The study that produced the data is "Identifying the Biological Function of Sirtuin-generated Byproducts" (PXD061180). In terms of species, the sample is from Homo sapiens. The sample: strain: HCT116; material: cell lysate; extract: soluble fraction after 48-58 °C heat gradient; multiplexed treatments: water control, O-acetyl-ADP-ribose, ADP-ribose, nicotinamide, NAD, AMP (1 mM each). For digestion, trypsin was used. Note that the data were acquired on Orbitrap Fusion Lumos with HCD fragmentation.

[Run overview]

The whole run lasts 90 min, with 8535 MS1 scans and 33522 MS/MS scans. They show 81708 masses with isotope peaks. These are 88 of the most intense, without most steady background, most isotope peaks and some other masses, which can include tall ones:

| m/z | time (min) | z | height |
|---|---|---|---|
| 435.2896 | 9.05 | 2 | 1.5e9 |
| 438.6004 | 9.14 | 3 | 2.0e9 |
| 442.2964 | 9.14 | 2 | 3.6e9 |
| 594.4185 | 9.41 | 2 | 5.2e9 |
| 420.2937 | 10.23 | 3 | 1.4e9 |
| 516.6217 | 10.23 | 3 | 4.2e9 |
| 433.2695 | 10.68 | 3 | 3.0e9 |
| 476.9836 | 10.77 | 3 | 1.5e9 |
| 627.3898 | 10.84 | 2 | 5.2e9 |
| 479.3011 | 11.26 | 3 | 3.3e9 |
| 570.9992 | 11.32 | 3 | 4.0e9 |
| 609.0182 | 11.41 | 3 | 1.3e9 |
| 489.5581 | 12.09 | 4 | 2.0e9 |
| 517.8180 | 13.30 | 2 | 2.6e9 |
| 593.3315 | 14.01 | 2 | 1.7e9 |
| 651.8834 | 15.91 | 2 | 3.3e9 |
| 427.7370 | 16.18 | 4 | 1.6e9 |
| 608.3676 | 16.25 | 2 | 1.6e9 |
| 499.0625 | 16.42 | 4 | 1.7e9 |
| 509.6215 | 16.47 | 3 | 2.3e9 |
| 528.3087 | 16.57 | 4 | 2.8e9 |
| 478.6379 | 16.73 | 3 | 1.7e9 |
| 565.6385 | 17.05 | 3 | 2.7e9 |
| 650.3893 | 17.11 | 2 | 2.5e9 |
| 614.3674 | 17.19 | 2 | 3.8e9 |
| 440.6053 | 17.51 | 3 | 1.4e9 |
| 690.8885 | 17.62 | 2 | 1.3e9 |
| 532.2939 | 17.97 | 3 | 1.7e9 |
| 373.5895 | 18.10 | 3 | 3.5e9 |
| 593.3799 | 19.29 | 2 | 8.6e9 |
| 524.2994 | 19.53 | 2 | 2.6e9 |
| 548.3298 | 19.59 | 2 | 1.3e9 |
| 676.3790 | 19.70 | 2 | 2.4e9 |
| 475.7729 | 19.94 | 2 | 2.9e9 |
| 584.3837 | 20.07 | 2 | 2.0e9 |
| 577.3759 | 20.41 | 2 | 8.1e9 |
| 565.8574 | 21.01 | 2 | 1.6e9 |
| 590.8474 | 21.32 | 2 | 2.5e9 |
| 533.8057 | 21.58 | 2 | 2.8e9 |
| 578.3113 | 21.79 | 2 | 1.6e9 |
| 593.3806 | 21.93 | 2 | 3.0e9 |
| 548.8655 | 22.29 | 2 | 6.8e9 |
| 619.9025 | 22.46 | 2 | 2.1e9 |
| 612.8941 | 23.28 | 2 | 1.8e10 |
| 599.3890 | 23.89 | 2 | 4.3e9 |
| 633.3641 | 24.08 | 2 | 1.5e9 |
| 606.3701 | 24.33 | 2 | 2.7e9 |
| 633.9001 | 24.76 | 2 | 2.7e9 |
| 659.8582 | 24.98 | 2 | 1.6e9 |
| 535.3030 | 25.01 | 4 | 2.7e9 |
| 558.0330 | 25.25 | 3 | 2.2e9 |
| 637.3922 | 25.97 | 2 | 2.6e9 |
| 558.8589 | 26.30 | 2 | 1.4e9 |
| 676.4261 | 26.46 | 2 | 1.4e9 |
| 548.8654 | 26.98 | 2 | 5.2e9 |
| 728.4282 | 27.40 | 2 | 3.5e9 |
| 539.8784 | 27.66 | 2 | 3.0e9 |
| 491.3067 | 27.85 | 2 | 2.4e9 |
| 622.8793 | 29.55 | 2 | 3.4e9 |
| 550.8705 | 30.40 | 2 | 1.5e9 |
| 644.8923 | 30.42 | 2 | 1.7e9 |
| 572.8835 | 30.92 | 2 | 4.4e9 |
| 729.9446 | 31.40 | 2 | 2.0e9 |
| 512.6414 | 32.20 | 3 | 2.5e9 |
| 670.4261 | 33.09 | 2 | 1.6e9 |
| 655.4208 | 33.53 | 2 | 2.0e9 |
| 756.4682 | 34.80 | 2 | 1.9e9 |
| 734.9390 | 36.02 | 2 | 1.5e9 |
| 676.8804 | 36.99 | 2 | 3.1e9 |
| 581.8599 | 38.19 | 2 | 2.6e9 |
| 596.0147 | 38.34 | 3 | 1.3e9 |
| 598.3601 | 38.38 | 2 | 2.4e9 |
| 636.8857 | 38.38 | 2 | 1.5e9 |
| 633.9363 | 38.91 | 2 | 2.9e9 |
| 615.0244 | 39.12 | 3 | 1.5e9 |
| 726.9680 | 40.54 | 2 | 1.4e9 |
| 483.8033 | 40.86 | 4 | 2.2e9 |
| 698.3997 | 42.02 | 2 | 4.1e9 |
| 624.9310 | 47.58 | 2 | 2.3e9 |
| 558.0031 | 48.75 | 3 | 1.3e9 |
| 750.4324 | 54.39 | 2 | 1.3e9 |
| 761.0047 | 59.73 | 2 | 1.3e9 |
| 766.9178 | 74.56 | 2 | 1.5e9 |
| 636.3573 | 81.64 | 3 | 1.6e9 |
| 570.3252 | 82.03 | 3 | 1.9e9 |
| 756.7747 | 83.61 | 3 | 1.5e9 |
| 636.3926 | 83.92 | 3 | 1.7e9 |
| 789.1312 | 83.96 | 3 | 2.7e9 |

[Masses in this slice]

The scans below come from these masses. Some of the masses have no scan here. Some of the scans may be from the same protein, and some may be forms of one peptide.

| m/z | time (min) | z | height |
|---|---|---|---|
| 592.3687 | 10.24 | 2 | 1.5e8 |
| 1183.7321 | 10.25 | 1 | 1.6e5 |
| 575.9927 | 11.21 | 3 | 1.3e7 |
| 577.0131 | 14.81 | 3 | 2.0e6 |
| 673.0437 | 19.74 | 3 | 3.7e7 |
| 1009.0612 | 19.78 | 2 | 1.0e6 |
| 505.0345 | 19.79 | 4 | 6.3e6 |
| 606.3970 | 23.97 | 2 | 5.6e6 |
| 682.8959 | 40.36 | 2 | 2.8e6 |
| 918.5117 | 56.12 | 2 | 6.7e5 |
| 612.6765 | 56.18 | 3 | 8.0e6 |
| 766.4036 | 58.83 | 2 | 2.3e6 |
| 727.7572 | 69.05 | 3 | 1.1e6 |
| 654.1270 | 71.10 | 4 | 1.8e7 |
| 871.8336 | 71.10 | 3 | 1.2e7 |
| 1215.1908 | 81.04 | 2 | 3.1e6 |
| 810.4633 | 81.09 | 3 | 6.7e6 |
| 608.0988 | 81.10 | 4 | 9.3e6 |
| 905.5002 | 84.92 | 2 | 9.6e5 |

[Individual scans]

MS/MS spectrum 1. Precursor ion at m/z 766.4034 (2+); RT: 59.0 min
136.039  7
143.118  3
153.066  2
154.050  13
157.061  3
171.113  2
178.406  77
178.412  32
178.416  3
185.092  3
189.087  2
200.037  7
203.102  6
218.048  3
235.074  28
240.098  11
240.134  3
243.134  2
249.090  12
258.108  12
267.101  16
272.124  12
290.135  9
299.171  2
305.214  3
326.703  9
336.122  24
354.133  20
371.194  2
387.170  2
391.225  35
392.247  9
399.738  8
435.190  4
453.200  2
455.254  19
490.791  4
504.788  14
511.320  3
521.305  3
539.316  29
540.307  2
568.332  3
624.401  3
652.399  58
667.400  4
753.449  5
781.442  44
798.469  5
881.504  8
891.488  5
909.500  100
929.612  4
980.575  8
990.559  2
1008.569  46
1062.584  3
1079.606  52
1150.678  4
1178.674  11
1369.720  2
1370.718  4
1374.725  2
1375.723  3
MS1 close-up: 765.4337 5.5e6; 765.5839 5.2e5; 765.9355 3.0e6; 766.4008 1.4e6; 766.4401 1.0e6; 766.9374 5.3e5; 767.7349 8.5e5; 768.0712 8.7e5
Assigned peaks:
y2: 267.101
y3: 354.133
y4: 453.200
b1: 392.247
b2: 539.316
b3: 652.399
b4: 781.442
b5: 909.500
b6: 1008.569
b7: 1079.606
b8: 1178.674
y2-CH4SO: 203.102
y2-H2O: 249.090
y3-CH4SO: 290.135
y3-H2O: 336.122
y4-H2O: 435.190
b2-H2O: 521.305
b5-H2O: 891.488
b6-H2O: 990.559
b7-NH3: 1062.584
a2: 511.320
a3: 624.401
a4: 753.449
a5: 881.504
a6: 980.575
a8: 1150.678
internal VA-CO: 143.118
internal VA: 171.113
internal SM[Oxidation]: 235.074
internal EQ-H2O: 240.098
internal IE: 243.134
internal EQ: 258.108
internal QVA: 299.171
internal IEQ: 371.194
intact tag: 305.214
Top candidate: [TMTpro]-SFIEQVAVSM[Oxidation]T, 0.99
Source protein: Pterin-4-alpha-carbinolamine dehydratase (PCBD1, P61457)

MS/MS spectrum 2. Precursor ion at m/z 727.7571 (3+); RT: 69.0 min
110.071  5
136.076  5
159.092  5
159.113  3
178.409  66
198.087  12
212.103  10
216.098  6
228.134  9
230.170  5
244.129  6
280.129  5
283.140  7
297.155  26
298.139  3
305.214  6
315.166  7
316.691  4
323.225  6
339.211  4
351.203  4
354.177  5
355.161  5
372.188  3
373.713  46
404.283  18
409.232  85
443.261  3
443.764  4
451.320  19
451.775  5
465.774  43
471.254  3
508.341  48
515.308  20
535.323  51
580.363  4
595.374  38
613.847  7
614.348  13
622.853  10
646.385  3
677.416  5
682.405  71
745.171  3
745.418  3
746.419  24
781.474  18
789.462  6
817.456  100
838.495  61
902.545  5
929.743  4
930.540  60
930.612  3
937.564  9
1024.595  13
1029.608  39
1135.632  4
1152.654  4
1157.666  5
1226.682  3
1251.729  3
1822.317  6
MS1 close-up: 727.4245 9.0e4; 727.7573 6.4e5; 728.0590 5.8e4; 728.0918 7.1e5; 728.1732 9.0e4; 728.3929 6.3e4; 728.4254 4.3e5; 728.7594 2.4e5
Assigned peaks:
y1: 451.320
y2: 508.341
y3: 595.374
y4: 682.405
y5: 781.474
y6: 838.495
y7: 937.564
y8: 1024.595
y9: 1152.654
y10: 1251.729
b1: 404.283
b2: 535.323
b4: 746.419
b5: 817.456
b6: 930.540
b7: 1029.608
b8: 1157.666
y9-NH3: 1135.632
b9-H2O: 1226.682
a5: 789.462
a6: 902.545
internal QS-H2O: 198.087
internal PN: 212.103
internal QS: 216.098
internal VQ: 228.134
internal SVG: 244.129
internal PNA: 283.140
internal VQS-H2O: 297.155
internal VQS: 315.166
internal QSVG: 372.188
intact tag: 305.214
Top candidate: [TMTpro]-VMPNAIVQSVGVSSGK[TMTpro], 0.99
Source protein: Apoptosis-inducing factor 1, mitochondrial (AIFM1, O95831)

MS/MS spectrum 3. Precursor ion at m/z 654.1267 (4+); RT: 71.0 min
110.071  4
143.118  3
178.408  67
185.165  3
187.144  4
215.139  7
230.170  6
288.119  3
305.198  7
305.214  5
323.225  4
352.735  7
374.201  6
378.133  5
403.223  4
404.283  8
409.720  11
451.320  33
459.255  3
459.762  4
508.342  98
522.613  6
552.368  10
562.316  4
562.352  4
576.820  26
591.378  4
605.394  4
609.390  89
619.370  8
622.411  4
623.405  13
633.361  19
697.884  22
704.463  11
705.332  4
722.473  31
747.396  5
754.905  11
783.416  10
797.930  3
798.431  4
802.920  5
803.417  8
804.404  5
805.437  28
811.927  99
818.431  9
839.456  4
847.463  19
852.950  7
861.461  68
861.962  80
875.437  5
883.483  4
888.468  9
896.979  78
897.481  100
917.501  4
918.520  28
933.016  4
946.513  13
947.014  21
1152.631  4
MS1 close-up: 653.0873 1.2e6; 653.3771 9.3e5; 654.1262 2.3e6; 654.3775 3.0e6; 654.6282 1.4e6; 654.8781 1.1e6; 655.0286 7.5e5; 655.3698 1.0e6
Assigned peaks:
y1: 451.320
y2: 508.342
y3: 609.390
y3(2+): 305.198
y4: 722.473
b1: 404.283
b3: 562.352
b5: 805.437
b6: 918.520
b8: 1152.631
b8(2+): 576.820
b9(2+): 633.361
b10(2+): 697.884
b11(2+): 754.905
b12(2+): 783.416
b13(2+): 811.927
b14(2+): 861.461
b15(2+): 896.979
b16(2+): 946.513
y3-H2O: 591.378
y4-H2O: 704.463
y4-H2O(2+): 352.735
b13-H2O(2+): 802.920
b13-NH3(2+): 803.417
b14-NH3(2+): 852.950
b15-NH3(2+): 888.468
internal LT-CO: 187.144
internal LT: 215.139
imm(H): 110.071
intact tag: 305.214
b14(2+) isotope: 861.962
b15(2+) isotope: 897.481
b16(2+) isotope: 947.014
Top candidate: [TMTpro]-VSAQDLPHIENGGVAVLTGK[TMTpro], 0.99
Source protein: Apoptosis-inducing factor 1, mitochondrial (AIFM1, O95831)

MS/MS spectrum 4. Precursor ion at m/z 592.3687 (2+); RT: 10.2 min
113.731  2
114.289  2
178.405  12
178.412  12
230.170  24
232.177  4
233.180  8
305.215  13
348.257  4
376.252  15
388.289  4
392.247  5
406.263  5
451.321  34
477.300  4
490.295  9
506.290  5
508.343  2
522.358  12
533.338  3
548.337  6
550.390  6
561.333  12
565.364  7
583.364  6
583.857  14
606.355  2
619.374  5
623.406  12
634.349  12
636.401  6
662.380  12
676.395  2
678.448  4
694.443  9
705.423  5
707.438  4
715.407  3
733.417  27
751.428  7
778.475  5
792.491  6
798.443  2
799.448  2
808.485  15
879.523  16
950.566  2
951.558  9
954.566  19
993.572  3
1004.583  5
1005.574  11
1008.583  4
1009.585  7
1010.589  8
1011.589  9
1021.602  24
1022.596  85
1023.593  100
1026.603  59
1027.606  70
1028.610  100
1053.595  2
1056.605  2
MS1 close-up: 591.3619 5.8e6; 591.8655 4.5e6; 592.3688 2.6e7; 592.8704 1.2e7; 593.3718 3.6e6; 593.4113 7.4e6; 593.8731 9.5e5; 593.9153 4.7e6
Assigned peaks:
y1: 451.321
y2: 508.343
y3: 565.364
y4: 636.401
y5: 707.438
y6: 778.475
b1: 406.263
b2: 477.300
b3: 548.337
b4: 619.374
b5: 676.395
b6: 733.417
b6-H2O: 715.407
a6: 705.423
p-H2O(2+): 583.364
p-NH3(2+): 583.857
intact tag: 305.215
Top candidate: [TMTpro]-TAAAGGK[TMTpro], 0.90
Source protein: Histone H1.10 (H1-10, Q92522)

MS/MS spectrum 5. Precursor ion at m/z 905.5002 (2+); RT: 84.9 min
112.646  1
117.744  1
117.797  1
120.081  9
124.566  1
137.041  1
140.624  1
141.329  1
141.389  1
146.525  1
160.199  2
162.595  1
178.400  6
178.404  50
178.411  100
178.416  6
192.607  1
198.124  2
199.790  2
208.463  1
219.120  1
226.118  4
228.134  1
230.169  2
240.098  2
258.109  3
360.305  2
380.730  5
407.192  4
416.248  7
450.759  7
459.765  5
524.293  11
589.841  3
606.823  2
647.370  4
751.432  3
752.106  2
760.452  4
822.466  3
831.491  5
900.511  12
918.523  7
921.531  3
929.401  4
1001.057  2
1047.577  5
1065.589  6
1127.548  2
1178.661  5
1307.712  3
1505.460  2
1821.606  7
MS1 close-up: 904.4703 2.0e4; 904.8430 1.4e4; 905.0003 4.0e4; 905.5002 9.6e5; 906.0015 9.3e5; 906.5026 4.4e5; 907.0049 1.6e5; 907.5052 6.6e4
Assigned peaks:
b3: 647.370
b4: 760.452
b5: 831.491
b6: 918.523
b7: 1065.589
b8: 1178.661
b9: 1307.712
b6-H2O: 900.511
b7-H2O: 1047.577
imm(F): 120.081
Top candidate: [TMTpro]-DINLASFIEQVAVS, 0.99
Source protein: Pterin-4-alpha-carbinolamine dehydratase (PCBD1, P61457)

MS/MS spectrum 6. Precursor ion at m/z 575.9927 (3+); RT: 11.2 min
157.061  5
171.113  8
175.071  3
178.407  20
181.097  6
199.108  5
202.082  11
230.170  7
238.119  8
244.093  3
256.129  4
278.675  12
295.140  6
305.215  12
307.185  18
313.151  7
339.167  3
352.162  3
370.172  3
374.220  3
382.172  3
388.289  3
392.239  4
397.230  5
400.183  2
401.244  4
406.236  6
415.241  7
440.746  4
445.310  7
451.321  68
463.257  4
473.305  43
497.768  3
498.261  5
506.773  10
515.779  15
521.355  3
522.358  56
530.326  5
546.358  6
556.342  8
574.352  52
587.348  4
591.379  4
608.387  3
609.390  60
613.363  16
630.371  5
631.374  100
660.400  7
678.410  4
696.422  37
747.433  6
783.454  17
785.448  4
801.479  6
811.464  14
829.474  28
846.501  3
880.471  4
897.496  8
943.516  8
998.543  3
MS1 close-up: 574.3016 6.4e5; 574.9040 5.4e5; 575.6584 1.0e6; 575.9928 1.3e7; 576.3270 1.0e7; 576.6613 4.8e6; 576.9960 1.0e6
Assigned peaks:
y1: 451.321
y2: 522.358
y3: 609.390
y4: 696.422
y5: 783.454
y6: 897.496
y7: 998.543
b2: 473.305
b3: 574.352
b4: 631.374
b6: 829.474
b7: 943.516
y3-H2O: 591.379
y4-H2O: 678.410
y6-NH3: 880.471
b3-H2O: 556.342
b4-H2O: 613.363
b6-H2O: 811.464
a2: 445.310
a3: 546.358
a6: 801.479
internal SS-H2O: 157.061
internal PT-CO: 171.113
internal SS: 175.071
internal PT-H2O: 181.097
internal PT: 199.108
internal NS: 202.082
internal TGP-H2O: 238.119
internal TGP: 256.129
internal PTN-H2O: 295.140
internal PTN: 313.151
internal GPTN: 370.172
internal PTNS: 400.183
intact tag: 305.215
Top candidate: [TMTpro]-PATGPTNSSSAK[TMTpro], 0.99
Source protein: HAUS augmin-like complex subunit 8 (HAUS8, Q9BT25)

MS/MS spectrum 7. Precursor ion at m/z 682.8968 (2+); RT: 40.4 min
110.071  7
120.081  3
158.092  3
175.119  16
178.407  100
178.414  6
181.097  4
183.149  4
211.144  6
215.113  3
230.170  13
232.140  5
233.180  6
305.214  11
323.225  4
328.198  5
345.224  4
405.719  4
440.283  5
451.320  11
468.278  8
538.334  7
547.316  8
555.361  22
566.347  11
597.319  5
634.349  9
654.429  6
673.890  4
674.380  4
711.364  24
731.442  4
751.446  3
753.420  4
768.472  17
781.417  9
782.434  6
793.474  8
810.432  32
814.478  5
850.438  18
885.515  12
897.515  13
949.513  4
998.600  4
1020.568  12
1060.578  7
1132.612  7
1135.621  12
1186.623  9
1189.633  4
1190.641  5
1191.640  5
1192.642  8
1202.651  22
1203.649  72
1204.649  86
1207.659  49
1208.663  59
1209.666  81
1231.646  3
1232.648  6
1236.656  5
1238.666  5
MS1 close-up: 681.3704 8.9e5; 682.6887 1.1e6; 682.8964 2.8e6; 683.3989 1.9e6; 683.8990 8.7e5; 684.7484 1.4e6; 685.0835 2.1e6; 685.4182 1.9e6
Assigned peaks:
y1: 175.119
y2: 232.140
y3: 345.224
y5: 555.361
y6: 654.429
y7: 768.472
y8: 897.515
b1: 468.278
b2: 597.319
b3: 711.364
b4: 810.432
b6: 1020.568
y1-NH3: 158.092
y2-NH3: 215.113
y3-NH3: 328.198
y5-NH3: 538.334
y7-NH3: 751.446
a1: 440.283
a4: 782.434
p-H2O(2+): 673.890
p-NH3(2+): 674.380
intact tag: 305.214
Top candidate: [TMTpro]-YENVPLIGR, 0.99
Source protein: Protein tweety homolog 2 (TTYH2, Q9BSA4)

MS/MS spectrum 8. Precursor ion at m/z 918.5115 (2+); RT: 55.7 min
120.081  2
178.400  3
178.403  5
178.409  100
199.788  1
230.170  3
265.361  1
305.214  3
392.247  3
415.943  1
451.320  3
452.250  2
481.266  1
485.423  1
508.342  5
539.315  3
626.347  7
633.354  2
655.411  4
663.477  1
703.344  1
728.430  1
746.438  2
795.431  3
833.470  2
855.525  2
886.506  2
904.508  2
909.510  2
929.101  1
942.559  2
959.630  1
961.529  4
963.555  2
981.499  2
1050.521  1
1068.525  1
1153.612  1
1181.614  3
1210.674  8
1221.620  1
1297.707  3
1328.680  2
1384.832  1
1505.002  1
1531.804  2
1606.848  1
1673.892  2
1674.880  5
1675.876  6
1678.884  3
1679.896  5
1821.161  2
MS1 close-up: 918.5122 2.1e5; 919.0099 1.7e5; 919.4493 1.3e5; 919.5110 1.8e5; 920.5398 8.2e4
Assigned peaks:
y1: 451.320
y2: 508.342
y3: 655.411
y5: 855.525
y6: 942.559
y9: 1210.674
y10: 1297.707
b1: 392.247
b2: 539.315
b3: 626.347
b7: 981.499
b8: 1068.525
b9: 1181.614
b10: 1328.680
b8-H2O: 1050.521
a9: 1153.612
p-H2O(2+): 909.510
imm(F): 120.081
intact tag: 305.214
Top candidate: [TMTpro]-SFSPGNSSLFGK[TMTpro], 0.99
Source protein: Nuclear pore complex protein Nup50 (NUP50, Q9UKX7)

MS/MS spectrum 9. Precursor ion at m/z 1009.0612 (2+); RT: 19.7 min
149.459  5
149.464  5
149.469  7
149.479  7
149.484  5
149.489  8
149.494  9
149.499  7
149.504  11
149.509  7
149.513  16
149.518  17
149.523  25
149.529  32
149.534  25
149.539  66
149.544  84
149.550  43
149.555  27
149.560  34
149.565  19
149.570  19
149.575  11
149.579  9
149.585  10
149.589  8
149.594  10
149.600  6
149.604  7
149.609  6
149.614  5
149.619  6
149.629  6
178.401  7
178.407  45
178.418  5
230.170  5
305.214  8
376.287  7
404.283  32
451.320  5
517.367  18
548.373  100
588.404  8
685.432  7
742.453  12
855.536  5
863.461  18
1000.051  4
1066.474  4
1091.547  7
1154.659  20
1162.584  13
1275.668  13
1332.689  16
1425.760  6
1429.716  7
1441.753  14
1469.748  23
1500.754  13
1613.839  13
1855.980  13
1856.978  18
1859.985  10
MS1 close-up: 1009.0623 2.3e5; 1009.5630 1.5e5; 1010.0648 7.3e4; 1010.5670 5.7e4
Assigned peaks:
y1: 451.320
y2: 548.373
y3: 685.432
y4: 742.453
y5: 855.536
y10: 1154.659
y12: 1429.716
y13: 1500.754
y14: 1613.839
b1: 404.283
b2: 517.367
b3: 588.404
b5: 863.461
b9: 1091.547
b10: 1162.584
b11: 1275.668
b12: 1332.689
b13: 1469.748
a1: 376.287
a13: 1441.753
p-H2O(2+): 1000.051
intact tag: 305.214
Top candidate: [TMTpro]-VIAC[Carbamidomethyl]DGGGGALGHPK[TMTpro], 0.99
Source protein: NADH dehydrogenase [ubiquinone] iron-sulfur protein 6, mitochondrial (NDUFS6, O75380)

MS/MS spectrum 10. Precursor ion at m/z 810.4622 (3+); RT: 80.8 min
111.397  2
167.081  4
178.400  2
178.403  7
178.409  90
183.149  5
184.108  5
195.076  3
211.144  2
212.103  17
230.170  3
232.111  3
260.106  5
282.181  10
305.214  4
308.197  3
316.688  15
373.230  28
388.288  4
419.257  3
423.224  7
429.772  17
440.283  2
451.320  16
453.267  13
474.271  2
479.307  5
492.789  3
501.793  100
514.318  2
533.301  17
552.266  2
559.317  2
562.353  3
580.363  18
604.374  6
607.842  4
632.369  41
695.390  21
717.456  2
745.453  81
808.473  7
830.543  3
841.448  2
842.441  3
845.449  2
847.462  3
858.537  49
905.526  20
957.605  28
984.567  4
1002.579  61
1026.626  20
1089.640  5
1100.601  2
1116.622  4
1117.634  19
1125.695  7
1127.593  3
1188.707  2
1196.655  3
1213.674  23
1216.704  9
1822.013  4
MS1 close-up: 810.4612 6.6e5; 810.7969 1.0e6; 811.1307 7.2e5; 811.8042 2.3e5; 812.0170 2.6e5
Assigned peaks:
y1: 451.320
y2: 580.363
y3: 695.390
y4: 808.473
y5: 905.526
y5(2+): 453.267
y6: 1002.579
y6(2+): 501.793
y7: 1116.622
y8: 1213.674
b1: 419.257
b2: 533.301
b3: 632.369
b4: 745.453
b5: 858.537
b6: 957.605
b7: 1117.634
b8: 1216.704
y2-H2O: 562.353
y6-H2O: 984.567
y6-H2O(2+): 492.789
y8-NH3: 1196.655
b7-NH3: 1100.601
a3: 604.374
a4: 717.456
a5: 830.543
a7: 1089.640
a8: 1188.707
internal PI-CO: 183.149
internal PN-CO: 184.108
internal PI: 211.144
internal PN: 212.103
internal VC[Carbamidomethyl]-CO: 232.111
internal VC[Carbamidomethyl]: 260.106
internal PPI: 308.197
internal PPID: 423.224
internal PPIDE: 552.266
intact tag: 305.214
Top candidate: [TMTpro]-NNVLIVC[Carbamidomethyl]VPNPPIDEK[TMTpro], 0.99
Source protein: Nuclear pore complex protein Nup50 (NUP50, Q9UKX7)

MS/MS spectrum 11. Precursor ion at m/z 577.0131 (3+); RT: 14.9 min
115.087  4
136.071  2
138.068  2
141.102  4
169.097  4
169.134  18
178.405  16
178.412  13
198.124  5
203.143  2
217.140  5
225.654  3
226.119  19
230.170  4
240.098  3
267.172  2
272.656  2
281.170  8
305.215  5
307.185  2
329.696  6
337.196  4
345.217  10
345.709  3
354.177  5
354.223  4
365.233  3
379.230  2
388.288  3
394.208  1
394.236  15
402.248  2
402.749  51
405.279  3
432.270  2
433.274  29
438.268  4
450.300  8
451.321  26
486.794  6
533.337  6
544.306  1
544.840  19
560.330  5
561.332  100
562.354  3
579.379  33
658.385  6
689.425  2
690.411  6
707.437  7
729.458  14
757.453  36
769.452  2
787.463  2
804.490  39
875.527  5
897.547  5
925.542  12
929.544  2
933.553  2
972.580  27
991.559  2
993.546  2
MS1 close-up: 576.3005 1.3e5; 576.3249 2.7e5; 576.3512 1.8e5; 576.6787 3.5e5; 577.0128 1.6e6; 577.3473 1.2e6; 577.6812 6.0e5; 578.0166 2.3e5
Assigned peaks:
y1: 451.321
y2: 579.379
y3: 707.437
y3(2+): 354.223
y4: 804.490
y4(2+): 402.749
y5: 875.527
y5(2+): 438.268
y6: 972.580
y6(2+): 486.794
b1: 433.274
b2: 561.332
b3: 658.385
b4: 757.453
b6: 925.542
y2-NH3: 562.354
y3-H2O: 689.425
y3-NH3: 690.411
y3-NH3(2+): 345.709
y4-NH3: 787.463
y4-NH3(2+): 394.236
b2-NH3: 544.306
a1: 405.279
a2: 533.337
a4: 729.458
a6: 897.547
internal PA-CO: 141.102
internal PA: 169.097
internal QP-CO: 198.124
internal QP: 226.119
internal PQQ: 354.177
internal PAPQ: 394.208
intact tag: 305.215
Top candidate: [TMTpro]-QQPVPAPQQK[TMTpro], 0.99
Source protein: Transforming acidic coiled-coil-containing protein 2 (TACC2, O95359)

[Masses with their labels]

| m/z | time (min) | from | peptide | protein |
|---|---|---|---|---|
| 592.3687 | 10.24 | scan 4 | [TMTpro]-TAAAGGK[TMTpro] | H1-10 |
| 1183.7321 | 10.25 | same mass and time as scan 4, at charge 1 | [TMTpro]-TAAAGGK[TMTpro] | H1-10 |
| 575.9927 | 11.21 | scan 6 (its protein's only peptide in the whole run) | [TMTpro]-PATGPTNSSSAK[TMTpro] | HAUS8 (rests on one peptide) |
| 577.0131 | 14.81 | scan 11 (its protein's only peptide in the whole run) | [TMTpro]-QQPVPAPQQK[TMTpro] | TACC2 (rests on one peptide) |
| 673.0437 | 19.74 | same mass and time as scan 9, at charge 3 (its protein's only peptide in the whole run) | [TMTpro]-VIAC[Carbamidomethyl]DGGGGALGHPK[TMTpro] | NDUFS6 (rests on one peptide) |
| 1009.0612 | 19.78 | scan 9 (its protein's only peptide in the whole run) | [TMTpro]-VIAC[Carbamidomethyl]DGGGGALGHPK[TMTpro] | NDUFS6 (rests on one peptide) |
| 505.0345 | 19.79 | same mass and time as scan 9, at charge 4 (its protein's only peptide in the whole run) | [TMTpro]-VIAC[Carbamidomethyl]DGGGGALGHPK[TMTpro] | NDUFS6 (rests on one peptide) |
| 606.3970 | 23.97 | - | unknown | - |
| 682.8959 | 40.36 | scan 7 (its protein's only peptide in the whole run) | [TMTpro]-YENVPLIGR | TTYH2 (rests on one peptide) |
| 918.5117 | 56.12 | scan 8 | [TMTpro]-SFSPGNSSLFGK[TMTpro] | NUP50 |
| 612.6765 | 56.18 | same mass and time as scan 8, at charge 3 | [TMTpro]-SFSPGNSSLFGK[TMTpro] | NUP50 |
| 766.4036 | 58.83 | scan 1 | [TMTpro]-SFIEQVAVSM[Oxidation]T | PCBD1 |
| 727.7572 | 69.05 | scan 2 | [TMTpro]-VMPNAIVQSVGVSSGK[TMTpro] | AIFM1 |
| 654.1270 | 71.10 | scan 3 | [TMTpro]-VSAQDLPHIENGGVAVLTGK[TMTpro] | AIFM1 |
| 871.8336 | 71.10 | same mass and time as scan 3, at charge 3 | [TMTpro]-VSAQDLPHIENGGVAVLTGK[TMTpro] | AIFM1 |
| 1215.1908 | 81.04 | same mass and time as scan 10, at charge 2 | [TMTpro]-NNVLIVC[Carbamidomethyl]VPNPPIDEK[TMTpro] | NUP50 |
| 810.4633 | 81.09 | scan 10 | [TMTpro]-NNVLIVC[Carbamidomethyl]VPNPPIDEK[TMTpro] | NUP50 |
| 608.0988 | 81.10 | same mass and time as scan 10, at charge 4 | [TMTpro]-NNVLIVC[Carbamidomethyl]VPNPPIDEK[TMTpro] | NUP50 |
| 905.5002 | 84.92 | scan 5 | [TMTpro]-DINLASFIEQVAVS | PCBD1 |

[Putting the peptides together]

- Scans 1 and 5: 2 peptides of Pterin-4-alpha-carbinolamine dehydratase (PCBD1, P61457). These scans cover residues 89-104 of its 104 residues.
- Scans 2 and 3: 2 peptides of Apoptosis-inducing factor 1, mitochondrial (AIFM1, O95831). These scans cover residues 212-231 and 363-378 of its 613 residues.
- Scans 8 and 10: 2 peptides of Nuclear pore complex protein Nup50 (NUP50, Q9UKX7). These scans cover residues 294-305 and 422-437 of its 468 residues.